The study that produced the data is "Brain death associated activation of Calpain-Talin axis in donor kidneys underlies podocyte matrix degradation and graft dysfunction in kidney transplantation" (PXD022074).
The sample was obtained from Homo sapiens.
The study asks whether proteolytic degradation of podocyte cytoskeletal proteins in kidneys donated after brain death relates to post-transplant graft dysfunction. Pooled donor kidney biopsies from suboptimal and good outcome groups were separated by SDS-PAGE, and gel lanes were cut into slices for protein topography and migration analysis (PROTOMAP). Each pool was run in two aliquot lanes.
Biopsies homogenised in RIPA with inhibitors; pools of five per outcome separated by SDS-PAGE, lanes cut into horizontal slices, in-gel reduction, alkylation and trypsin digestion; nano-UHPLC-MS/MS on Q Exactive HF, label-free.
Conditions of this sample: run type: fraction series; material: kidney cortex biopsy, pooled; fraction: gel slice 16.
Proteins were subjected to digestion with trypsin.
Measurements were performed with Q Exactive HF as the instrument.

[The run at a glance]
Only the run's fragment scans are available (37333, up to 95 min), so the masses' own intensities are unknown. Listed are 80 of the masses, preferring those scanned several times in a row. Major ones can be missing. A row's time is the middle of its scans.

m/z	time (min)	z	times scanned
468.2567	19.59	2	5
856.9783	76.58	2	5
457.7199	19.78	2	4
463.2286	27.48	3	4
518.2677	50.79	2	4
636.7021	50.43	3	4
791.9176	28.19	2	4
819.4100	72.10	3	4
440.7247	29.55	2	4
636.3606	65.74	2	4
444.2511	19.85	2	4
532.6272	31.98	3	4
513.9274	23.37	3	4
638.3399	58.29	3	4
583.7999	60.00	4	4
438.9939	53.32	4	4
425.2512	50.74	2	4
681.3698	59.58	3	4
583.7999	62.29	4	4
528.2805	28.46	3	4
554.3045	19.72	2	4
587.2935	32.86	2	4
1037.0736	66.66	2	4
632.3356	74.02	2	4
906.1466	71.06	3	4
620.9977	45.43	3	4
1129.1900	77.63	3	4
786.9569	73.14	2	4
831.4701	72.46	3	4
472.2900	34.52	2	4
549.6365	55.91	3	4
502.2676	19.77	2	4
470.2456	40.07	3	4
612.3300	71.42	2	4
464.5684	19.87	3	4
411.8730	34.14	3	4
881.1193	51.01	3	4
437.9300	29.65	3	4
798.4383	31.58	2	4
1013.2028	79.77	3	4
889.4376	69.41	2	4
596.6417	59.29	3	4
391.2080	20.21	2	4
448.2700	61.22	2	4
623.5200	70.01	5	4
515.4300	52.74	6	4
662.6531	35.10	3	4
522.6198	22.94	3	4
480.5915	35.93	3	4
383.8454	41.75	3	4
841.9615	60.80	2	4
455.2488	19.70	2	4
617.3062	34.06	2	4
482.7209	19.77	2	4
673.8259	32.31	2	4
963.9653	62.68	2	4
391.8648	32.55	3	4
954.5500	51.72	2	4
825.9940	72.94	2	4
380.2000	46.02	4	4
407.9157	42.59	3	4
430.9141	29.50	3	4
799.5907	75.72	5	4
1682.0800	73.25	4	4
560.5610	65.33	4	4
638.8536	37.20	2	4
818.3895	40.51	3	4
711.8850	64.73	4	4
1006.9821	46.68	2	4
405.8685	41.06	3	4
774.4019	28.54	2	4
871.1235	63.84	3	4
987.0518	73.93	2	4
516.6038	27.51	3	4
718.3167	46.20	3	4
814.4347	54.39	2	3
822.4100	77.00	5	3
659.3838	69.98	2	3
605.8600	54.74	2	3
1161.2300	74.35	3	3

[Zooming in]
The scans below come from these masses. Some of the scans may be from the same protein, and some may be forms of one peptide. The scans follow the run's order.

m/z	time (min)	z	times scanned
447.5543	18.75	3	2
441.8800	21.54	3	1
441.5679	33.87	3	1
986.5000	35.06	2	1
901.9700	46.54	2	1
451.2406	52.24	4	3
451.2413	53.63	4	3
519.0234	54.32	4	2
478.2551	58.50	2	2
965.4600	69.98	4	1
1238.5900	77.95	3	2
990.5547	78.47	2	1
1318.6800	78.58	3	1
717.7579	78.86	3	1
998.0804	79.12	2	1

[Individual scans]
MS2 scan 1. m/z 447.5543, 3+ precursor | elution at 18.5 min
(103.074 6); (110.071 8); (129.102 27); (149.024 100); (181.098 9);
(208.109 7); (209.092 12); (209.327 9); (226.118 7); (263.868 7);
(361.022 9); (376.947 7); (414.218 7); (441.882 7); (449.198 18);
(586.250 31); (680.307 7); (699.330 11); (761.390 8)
Candidate: QPSSNKLHNC[+57.0215]R
Confidence: 0.99
Source protein: Mitochondrial amidoxime reducing component 2 (MTARC2, Q969Z3)
Identified fragments: 110.071 [immonium H], 208.109 [b2-H2O], 209.092 [b2-NH3], 226.118 [b2], 414.218 [y6 2+], 441.882 [p-NH3 3+], 586.250 [y4], 699.330 [y5]

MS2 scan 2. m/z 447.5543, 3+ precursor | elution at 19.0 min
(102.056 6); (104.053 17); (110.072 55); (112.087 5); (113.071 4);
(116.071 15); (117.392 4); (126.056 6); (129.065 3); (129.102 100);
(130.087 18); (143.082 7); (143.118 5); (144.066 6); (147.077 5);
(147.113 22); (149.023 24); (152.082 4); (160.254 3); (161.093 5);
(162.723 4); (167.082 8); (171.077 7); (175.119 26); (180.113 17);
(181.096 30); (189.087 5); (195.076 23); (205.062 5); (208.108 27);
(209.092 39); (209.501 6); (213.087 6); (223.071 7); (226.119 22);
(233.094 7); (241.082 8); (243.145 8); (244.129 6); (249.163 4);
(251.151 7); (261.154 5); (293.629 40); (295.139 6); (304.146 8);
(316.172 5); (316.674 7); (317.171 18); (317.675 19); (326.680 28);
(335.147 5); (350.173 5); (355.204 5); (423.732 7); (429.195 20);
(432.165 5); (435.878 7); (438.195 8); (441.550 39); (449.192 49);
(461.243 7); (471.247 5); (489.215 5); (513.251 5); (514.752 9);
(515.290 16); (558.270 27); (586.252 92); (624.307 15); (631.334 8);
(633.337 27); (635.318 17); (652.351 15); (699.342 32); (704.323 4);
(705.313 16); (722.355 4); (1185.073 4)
The same precursor as scan 1 and at about the same time. Shared peaks include scan 1's b2, y4 and y5.
Candidate: QPSSNKLHNC[+57.0215]R
Confidence: 0.99
Source protein: Mitochondrial amidoxime reducing component 2 (MTARC2, Q969Z3)
Identified fragments: 110.072 [immonium H], 112.087 [immonium R-NH3], 175.119 [y1], 208.108 [b2-H2O], 209.092 [b2-NH3], 226.119 [b2], 243.145 [int. NK], 251.151 [int. LH], 293.629 [y4 2+], 295.139 [b3-H2O], 335.147 [y2], 350.173 [y5 2+], 432.165 [y3-NH3], 441.550 [p-H2O 3+], 449.192 [y3], 471.247 [y7 2+], 514.752 [y8 2+], 558.270 [y9 2+], 586.252 [y4], 624.307 [b6-H2O], 699.342 [y5]

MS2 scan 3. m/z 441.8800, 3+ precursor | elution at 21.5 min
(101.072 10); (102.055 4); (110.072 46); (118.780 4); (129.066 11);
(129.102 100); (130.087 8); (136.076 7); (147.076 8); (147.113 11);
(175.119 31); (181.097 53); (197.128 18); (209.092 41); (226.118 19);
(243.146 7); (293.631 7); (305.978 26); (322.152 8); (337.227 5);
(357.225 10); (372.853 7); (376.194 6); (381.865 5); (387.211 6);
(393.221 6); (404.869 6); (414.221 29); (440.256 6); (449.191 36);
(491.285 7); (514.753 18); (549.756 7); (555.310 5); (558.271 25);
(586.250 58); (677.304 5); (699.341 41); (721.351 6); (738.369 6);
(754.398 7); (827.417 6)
Against scan 1, this peptide measures about 17.02 Da lighter. Shared peaks include scan 1's y4, y5 and y6 2+. Shifted by that mass: scan 1's b2 to 209.092.
Candidate: [-17.0265]-QPSSNKLHNC[+57.0215]R
Confidence: 0.99
Source protein: Mitochondrial amidoxime reducing component 2 (MTARC2, Q969Z3)
Identified fragments: 101.072 [immonium Q], 110.072 [immonium H], 175.119 [y1], 181.097 [a2], 209.092 [b2], 243.146 [int. NK], 293.631 [y4 2+], 404.869 [y10 3+], 414.221 [y6 2+], 449.191 [y3], 514.753 [y8 2+], 549.756 [y9-NH3 2+], 558.271 [y9 2+], 586.250 [y4], 699.341 [y5], 721.351 [b7-NH3], 738.369 [b7], 827.417 [y6]

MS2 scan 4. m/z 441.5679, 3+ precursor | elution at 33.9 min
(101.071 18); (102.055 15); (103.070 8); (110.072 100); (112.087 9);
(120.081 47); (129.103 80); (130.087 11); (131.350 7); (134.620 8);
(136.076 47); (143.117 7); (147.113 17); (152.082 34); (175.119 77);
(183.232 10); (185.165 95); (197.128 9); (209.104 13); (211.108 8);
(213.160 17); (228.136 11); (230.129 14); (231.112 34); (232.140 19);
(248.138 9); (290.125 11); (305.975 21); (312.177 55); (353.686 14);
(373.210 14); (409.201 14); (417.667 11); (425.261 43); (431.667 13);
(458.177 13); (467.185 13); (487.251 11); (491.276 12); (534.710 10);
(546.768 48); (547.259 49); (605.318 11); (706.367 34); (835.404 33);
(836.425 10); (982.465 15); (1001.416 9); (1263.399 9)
Candidate: LVQFETNMKGR
Confidence: 0.99
Source protein: Mitochondrial amidoxime reducing component 2 (MTARC2, Q969Z3)
Identified fragments: 101.071 [immonium Q], 102.055 [immonium E], 112.087 [immonium R-NH3], 120.081 [immonium F], 175.119 [y1], 185.165 [a2], 213.160 [b2], 228.136 [int. VQ], 232.140 [y2], 353.686 [y6 2+], 409.201 [y7-H2O 2+], 491.276 [y4], 546.768 [y9-H2O 2+], 547.259 [y9-NH3 2+], 605.318 [y5], 706.367 [y6], 835.404 [y7], 982.465 [y8]

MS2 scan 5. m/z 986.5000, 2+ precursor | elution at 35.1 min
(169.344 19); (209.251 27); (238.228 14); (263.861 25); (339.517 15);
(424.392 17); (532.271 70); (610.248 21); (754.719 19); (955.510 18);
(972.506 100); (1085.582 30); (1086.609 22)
Candidate: APDM[+15.9949]DQLVLPSKQPSSNK with an M+1 precursor
Confidence: 0.60
Source protein: Mitochondrial amidoxime reducing component 2 (MTARC2, Q969Z3), if the peptide is right
Identified fragments: 532.271 [y5], 610.248 [b6-CH4SO], 972.506 [y9], 1085.582 [y10]

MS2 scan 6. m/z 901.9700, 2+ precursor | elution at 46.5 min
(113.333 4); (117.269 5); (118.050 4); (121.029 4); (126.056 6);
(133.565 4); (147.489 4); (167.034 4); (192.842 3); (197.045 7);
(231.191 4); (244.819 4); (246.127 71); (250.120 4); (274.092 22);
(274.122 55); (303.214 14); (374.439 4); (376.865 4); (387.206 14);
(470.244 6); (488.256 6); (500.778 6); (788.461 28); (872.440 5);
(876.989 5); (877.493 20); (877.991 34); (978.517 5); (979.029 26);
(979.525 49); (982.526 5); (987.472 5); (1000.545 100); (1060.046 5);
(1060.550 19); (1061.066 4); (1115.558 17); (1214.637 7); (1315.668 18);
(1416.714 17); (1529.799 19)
Candidate: C[+57.0215]ILTTVDPDTGVIDRK
Confidence: 0.99
Source protein: Mitochondrial amidoxime reducing component 2 (MTARC2, Q969Z3)
Identified fragments: 246.127 [a2], 274.122 [b2], 303.214 [y2], 387.206 [b3], 470.244 [b4-H2O], 488.256 [b4], 500.778 [y9 2+], 788.461 [y7], 982.526 [y9-H2O], 1000.545 [y9], 1115.558 [y10], 1214.637 [y11], 1315.668 [y12], 1416.714 [y13], 1529.799 [y14]

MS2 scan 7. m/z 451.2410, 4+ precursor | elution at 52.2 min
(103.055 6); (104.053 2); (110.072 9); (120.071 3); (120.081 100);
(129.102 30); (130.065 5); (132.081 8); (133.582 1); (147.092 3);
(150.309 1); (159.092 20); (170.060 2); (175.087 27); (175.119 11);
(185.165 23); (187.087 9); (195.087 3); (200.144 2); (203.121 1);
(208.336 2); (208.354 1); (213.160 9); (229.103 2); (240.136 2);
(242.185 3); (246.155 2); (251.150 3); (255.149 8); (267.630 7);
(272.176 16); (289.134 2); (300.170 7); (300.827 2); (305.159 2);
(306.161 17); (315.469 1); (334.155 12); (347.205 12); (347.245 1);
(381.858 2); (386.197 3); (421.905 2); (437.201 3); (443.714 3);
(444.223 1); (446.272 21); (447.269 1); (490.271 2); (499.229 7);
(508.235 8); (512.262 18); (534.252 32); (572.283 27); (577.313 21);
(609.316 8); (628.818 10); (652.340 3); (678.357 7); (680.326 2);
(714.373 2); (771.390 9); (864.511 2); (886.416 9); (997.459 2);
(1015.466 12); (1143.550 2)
Candidate: FWLVIKEDGHMVTAR
Confidence: 0.99
Source protein: Mitochondrial amidoxime reducing component 2 (MTARC2, Q969Z3)
Identified fragments: 104.053 [immonium M], 110.072 [immonium H], 120.081 [immonium F], 159.092 [immonium W], 175.119 [y1], 185.165 [int. LV-CO], 195.087 [int. GH], 213.160 [int. LV], 242.185 [int. IK], 246.155 [y2], 272.176 [int. WL-CO], 300.170 [int. WL], 306.161 [a2], 334.155 [b2], 347.205 [y3], 381.858 [y10 3+], 386.197 [y7 2+], 443.714 [y8 2+], 446.272 [y4], 490.271 [y13 3+], 499.229 [y9-H2O 2+], 508.235 [y9 2+], 572.283 [y10 2+], 577.313 [y5], 628.818 [y11 2+], 678.357 [y12 2+], 714.373 [y6], 771.390 [y7], 886.416 [y8], 997.459 [y9-H2O], 1015.466 [y9], 1143.550 [y10]

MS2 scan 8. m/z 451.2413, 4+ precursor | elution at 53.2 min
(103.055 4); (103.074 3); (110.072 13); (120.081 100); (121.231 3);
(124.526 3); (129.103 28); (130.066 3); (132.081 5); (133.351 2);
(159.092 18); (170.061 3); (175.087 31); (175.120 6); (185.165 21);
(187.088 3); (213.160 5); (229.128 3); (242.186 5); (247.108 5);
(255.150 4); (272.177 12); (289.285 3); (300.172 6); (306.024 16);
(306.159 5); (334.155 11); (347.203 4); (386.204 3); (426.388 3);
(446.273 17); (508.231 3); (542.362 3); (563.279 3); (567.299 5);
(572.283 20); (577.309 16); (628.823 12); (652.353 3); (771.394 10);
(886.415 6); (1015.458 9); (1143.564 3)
The same precursor as scan 7. Shared peaks include that scan's y7, y7 2+, y8, y9, y9 2+, y10, y10 2+ and y11 2+.
Candidate: FWLVIKEDGHMVTAR
Confidence: 0.99
Source protein: Mitochondrial amidoxime reducing component 2 (MTARC2, Q969Z3)
Identified fragments: 110.072 [immonium H], 120.081 [immonium F], 159.092 [immonium W], 175.120 [y1], 185.165 [int. LV-CO], 213.160 [int. LV], 229.128 [y2-NH3], 242.186 [int. IK], 272.177 [int. WL-CO], 300.172 [int. WL], 306.159 [a2], 334.155 [b2], 347.203 [y3], 386.204 [y7 2+], 446.273 [y4], 508.231 [y9 2+], 563.279 [y10-H2O 2+], 572.283 [y10 2+], 577.309 [y5], 628.823 [y11 2+], 771.394 [y7], 886.415 [y8], 1015.458 [y9], 1143.564 [y10]

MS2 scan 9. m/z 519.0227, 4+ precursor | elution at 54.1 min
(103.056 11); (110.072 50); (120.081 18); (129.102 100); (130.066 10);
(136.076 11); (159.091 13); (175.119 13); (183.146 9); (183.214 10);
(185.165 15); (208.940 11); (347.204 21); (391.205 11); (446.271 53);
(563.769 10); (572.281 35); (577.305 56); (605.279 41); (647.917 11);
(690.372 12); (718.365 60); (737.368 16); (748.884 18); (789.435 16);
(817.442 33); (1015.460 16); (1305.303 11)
Compared with scan 8, the neutral mass is about 271.13 Da heavier. The peaks in common include that scan's y1, y3, y4, y5, y9 and y10 2+. Shifted by that mass: that scan's b2 to 605.279 (b4 here).
Candidate: DRFWLVIKEDGHMVTAR
Confidence: 0.99
Source protein: Mitochondrial amidoxime reducing component 2 (MTARC2, Q969Z3)
Identified fragments: 110.072 [immonium H], 120.081 [immonium F], 159.091 [immonium W], 175.119 [y1], 347.204 [y3], 391.205 [a3], 446.271 [y4], 563.769 [y10-NH3 2+], 572.281 [y10 2+], 577.305 [y5], 605.279 [b4], 690.372 [a5], 718.365 [b5], 748.884 [b12 2+], 789.435 [a6], 817.442 [b6], 1015.460 [y9]

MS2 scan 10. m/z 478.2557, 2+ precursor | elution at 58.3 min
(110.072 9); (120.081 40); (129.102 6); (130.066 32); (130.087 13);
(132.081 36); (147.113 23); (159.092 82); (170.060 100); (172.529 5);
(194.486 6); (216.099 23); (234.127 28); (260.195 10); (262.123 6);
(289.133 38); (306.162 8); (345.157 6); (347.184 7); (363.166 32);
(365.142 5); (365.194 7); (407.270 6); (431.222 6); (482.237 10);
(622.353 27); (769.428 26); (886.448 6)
Candidate: WFTNFLK
Confidence: 0.99
Source protein: Mitochondrial amidoxime reducing component 2 (MTARC2, Q969Z3)
Identified fragments: 120.081 [immonium F], 129.102 [y1-H2O], 130.087 [y1-NH3], 147.113 [y1], 159.092 [immonium W], 260.195 [y2], 306.162 [a2], 345.157 [int. FTN-H2O], 363.166 [int. FTN], 407.270 [y3], 622.353 [y5], 769.428 [y6]

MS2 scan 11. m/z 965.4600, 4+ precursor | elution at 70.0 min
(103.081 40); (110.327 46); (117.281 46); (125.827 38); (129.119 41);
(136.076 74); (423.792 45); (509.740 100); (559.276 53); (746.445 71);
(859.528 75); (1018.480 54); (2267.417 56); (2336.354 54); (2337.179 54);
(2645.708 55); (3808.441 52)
Candidate: M[+15.9949]ENFRPNIVVTGC[+57.0215]DAFEEDTWDELLIGSVEVKK with an M+2 precursor
Confidence: 0.60
Source protein: Mitochondrial amidoxime reducing component 2 (MTARC2, Q969Z3), if the peptide is right
Identified fragments: 509.740 [b8 2+], 559.276 [b9 2+], 746.445 [y7], 859.528 [y8], 1018.480 [b8]

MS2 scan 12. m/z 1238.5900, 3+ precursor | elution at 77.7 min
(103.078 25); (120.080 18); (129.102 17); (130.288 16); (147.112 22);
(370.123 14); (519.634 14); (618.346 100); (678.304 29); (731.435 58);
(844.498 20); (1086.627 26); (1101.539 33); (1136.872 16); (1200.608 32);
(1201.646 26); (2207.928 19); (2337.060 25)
Candidate: MENFRPNIVVTGC[+57.0215]DAFEEDTWDELLIGSVEVK with an M+1 precursor
Confidence: 0.90
Source protein: Mitochondrial amidoxime reducing component 2 (MTARC2, Q969Z3)
Identified fragments: 120.080 [immonium F], 129.102 [y1-H2O], 147.112 [y1], 618.346 [y6], 678.304 [b5], 731.435 [y7], 844.498 [y8], 1086.627 [y10], 1101.539 [b9], 1200.608 [b10], 1201.646 [y11], 2207.928 [b19-NH3], 2337.060 [y20-H2O]

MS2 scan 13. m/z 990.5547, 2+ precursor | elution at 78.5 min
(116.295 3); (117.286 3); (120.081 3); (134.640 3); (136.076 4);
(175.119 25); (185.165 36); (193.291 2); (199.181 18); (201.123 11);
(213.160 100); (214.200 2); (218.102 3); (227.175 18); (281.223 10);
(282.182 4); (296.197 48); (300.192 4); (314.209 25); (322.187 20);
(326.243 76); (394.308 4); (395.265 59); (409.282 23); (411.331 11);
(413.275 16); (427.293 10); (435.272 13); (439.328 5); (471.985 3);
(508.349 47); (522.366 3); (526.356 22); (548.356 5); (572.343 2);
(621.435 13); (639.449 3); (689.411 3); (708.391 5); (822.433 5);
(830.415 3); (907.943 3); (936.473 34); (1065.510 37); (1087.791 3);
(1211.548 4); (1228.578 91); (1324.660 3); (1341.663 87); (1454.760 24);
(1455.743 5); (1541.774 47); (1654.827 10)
Candidate: LVLISIIYENNC[+57.0215]LIFR
Confidence: 0.99
Source protein: Mitochondrial amidoxime reducing component 2 (MTARC2, Q969Z3)
Identified fragments: 120.081 [immonium F], 136.076 [immonium Y], 175.119 [y1], 185.165 [a2], 199.181 [int. LI-CO], 201.123 [int. IS], 213.160 [b2], 227.175 [int. LI], 296.197 [int. LIS-H2O], 314.209 [int. LIS], 322.187 [y2], 326.243 [b3], 411.331 [a4], 413.275 [int. VLIS], 427.293 [int. LISI], 435.272 [y3], 439.328 [b4], 508.349 [b5-H2O], 526.356 [b5], 548.356 [y4], 621.435 [b6-H2O], 639.449 [b6], 708.391 [y5], 822.433 [y6], 936.473 [y7], 1065.510 [y8], 1211.548 [y9-NH3], 1228.578 [y9], 1341.663 [y10], 1454.760 [y11], 1541.774 [y12]

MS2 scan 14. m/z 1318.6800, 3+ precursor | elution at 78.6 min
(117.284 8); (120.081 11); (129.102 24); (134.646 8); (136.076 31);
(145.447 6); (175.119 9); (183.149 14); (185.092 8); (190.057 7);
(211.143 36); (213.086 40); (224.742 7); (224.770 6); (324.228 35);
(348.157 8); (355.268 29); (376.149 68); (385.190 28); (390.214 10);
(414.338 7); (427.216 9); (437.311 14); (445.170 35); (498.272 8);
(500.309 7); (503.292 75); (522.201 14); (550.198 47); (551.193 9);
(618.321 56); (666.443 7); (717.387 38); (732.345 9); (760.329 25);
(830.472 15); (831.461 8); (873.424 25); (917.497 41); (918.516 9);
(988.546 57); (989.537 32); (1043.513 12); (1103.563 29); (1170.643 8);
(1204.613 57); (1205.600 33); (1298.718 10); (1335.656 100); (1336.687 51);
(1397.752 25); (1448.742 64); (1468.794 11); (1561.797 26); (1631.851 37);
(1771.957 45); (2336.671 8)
Candidate: KLLPTLDQNFQVAYP[+15.9949]DYC[+57.0215]PLLIMTDASLVDLNTR
Confidence: 0.85
Source protein: Mitochondrial amidoxime reducing component 2 (MTARC2, Q969Z3)
Identified fragments: 120.081 [immonium F], 136.076 [immonium Y], 175.119 [y1], 183.149 [int. LP-CO], 211.143 [int. LP], 324.228 [int. LLP], 348.157 [int. AYP[+15.9949]], 355.268 [b3], 390.214 [y3], 427.216 [int. PTLD], 437.311 [int. PLLI], 503.292 [y4], 618.321 [y5], 666.443 [b6], 717.387 [y6], 830.472 [y7], 917.497 [y8], 988.546 [y9], 1103.563 [y10], 1170.643 [b10], 1204.613 [y11], 1298.718 [b11], 1335.656 [y12], 1397.752 [b12], 1448.742 [y13], 1468.794 [b13], 1561.797 [y14], 1631.851 [b14], 1771.957 [y16]

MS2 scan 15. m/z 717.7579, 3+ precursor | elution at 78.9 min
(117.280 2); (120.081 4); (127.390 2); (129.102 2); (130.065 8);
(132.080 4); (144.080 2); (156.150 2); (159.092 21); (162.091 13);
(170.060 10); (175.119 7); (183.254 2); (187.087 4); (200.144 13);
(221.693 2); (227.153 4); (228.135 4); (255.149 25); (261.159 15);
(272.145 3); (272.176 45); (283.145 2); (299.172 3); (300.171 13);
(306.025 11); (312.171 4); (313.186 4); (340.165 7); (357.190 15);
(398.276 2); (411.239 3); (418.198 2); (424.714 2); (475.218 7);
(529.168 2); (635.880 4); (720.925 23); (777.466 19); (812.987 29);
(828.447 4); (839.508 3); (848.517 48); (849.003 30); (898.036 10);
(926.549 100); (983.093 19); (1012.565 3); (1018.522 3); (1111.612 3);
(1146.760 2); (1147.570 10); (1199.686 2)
Candidate: WLGVAALGLAAVALGTVAWRR
Confidence: 0.99
Source protein: Mitochondrial amidoxime reducing component 2 (MTARC2, Q969Z3)
Identified fragments: 159.092 [immonium W], 175.119 [y1], 228.135 [int. GVA], 272.176 [a2], 299.172 [int. GVAA], 300.171 [b2], 313.186 [int. AALG], 357.190 [b3], 635.880 [y12 2+], 720.925 [y14 2+], 777.466 [y15 2+], 812.987 [y16 2+], 828.447 [y7-NH3], 839.508 [y17-H2O 2+], 898.036 [y18 2+], 926.549 [y19 2+], 983.093 [y20 2+], 1012.565 [y9-NH3], 1199.686 [y11]

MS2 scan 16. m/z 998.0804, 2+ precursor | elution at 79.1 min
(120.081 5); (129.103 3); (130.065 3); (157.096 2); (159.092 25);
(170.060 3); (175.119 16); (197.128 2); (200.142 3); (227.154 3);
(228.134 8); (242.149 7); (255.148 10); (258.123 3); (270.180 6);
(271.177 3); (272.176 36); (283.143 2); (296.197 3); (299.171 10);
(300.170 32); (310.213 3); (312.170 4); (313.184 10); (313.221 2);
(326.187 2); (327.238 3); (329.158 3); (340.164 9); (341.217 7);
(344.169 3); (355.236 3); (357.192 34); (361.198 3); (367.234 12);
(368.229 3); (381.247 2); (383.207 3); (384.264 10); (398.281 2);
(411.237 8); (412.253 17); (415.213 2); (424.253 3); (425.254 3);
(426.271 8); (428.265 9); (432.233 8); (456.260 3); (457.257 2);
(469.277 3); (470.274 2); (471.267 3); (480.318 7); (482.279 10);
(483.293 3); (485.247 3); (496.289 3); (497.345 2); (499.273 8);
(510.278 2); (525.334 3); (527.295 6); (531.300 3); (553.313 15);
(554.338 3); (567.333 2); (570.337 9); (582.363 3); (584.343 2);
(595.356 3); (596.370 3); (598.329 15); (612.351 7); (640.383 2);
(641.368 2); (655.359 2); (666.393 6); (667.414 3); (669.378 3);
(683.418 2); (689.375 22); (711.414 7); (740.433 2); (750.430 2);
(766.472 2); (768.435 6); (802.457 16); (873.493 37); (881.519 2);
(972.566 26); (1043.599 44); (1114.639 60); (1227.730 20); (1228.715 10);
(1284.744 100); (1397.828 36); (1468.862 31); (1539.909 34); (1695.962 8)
Against scan 15, the neutral mass is about 156.11 Da lighter. The peaks in common include that scan's b2, b3 and y1. Moved by the same mass: that scan's y11 to 1043.599 (y10 here).
Candidate: WLGVAALGLAAVALGTVAWR
Confidence: 0.99
Source protein: Mitochondrial amidoxime reducing component 2 (MTARC2, Q969Z3)
Identified fragments: 129.103 [int. GV-CO], 157.096 [int. GV], 159.092 [immonium W], 175.119 [y1], 228.134 [int. GVA], 242.149 [int. VAA], 258.123 [int. AW], 270.180 [int. LGV], 272.176 [a2], 299.171 [int. GVAA], 300.170 [b2], 341.217 [int. LGVA], 344.169 [y2-NH3], 355.236 [int. VAAL], 357.192 [b3], 361.198 [y2], 415.213 [y3-NH3], 428.265 [a4], 432.233 [y3], 456.260 [b4], 527.295 [b5], 531.300 [y4], 570.337 [a6], 598.329 [b6], 689.375 [y6], 711.414 [b7], 750.430 [b8-H2O], 768.435 [b8], 802.457 [y7], 873.493 [y8], 881.519 [b9], 972.566 [y9], 1043.599 [y10], 1114.639 [y11], 1227.730 [y12], 1284.744 [y13], 1397.828 [y14], 1468.862 [y15], 1539.909 [y16], 1695.962 [y18]

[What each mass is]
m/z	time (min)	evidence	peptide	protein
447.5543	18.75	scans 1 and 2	QPSSNKLHNC[+57.0215]R	MTARC2
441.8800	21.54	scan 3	[-17.0265]-QPSSNKLHNC[+57.0215]R	MTARC2
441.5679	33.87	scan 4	LVQFETNMKGR	MTARC2
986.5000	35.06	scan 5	APDM[+15.9949]DQLVLPSKQPSSNK with an M+1 precursor (uncertain)	MTARC2, if the peptide is right
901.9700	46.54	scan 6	C[+57.0215]ILTTVDPDTGVIDRK	MTARC2
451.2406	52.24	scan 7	FWLVIKEDGHMVTAR	MTARC2
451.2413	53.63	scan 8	FWLVIKEDGHMVTAR	MTARC2
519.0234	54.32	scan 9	DRFWLVIKEDGHMVTAR	MTARC2
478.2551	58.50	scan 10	WFTNFLK	MTARC2
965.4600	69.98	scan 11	M[+15.9949]ENFRPNIVVTGC[+57.0215]DAFEEDTWDELLIGSVEVKK with an M+2 precursor (uncertain)	MTARC2, if the peptide is right
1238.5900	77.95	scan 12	MENFRPNIVVTGC[+57.0215]DAFEEDTWDELLIGSVEVK with an M+1 precursor	MTARC2
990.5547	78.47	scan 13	LVLISIIYENNC[+57.0215]LIFR	MTARC2
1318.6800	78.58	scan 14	KLLPTLDQNFQVAYP[+15.9949]DYC[+57.0215]PLLIMTDASLVDLNTR	MTARC2
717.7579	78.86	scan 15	WLGVAALGLAAVALGTVAWRR	MTARC2
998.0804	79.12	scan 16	WLGVAALGLAAVALGTVAWR	MTARC2

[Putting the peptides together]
- Scans 1, 2, 3, 4, 6, 7, 8, 9, 10, 12, 13, 14, 15 and 16: 11 peptides of Mitochondrial amidoxime reducing component 2 (MTARC2, Q969Z3). These scans cover residues 22-42, 90-106, 111-126, 139-149, 167-173, 179-189, 193-226, 233-264 and 272-287 of its 335 residues. Scans 5 and 11 may belong here too.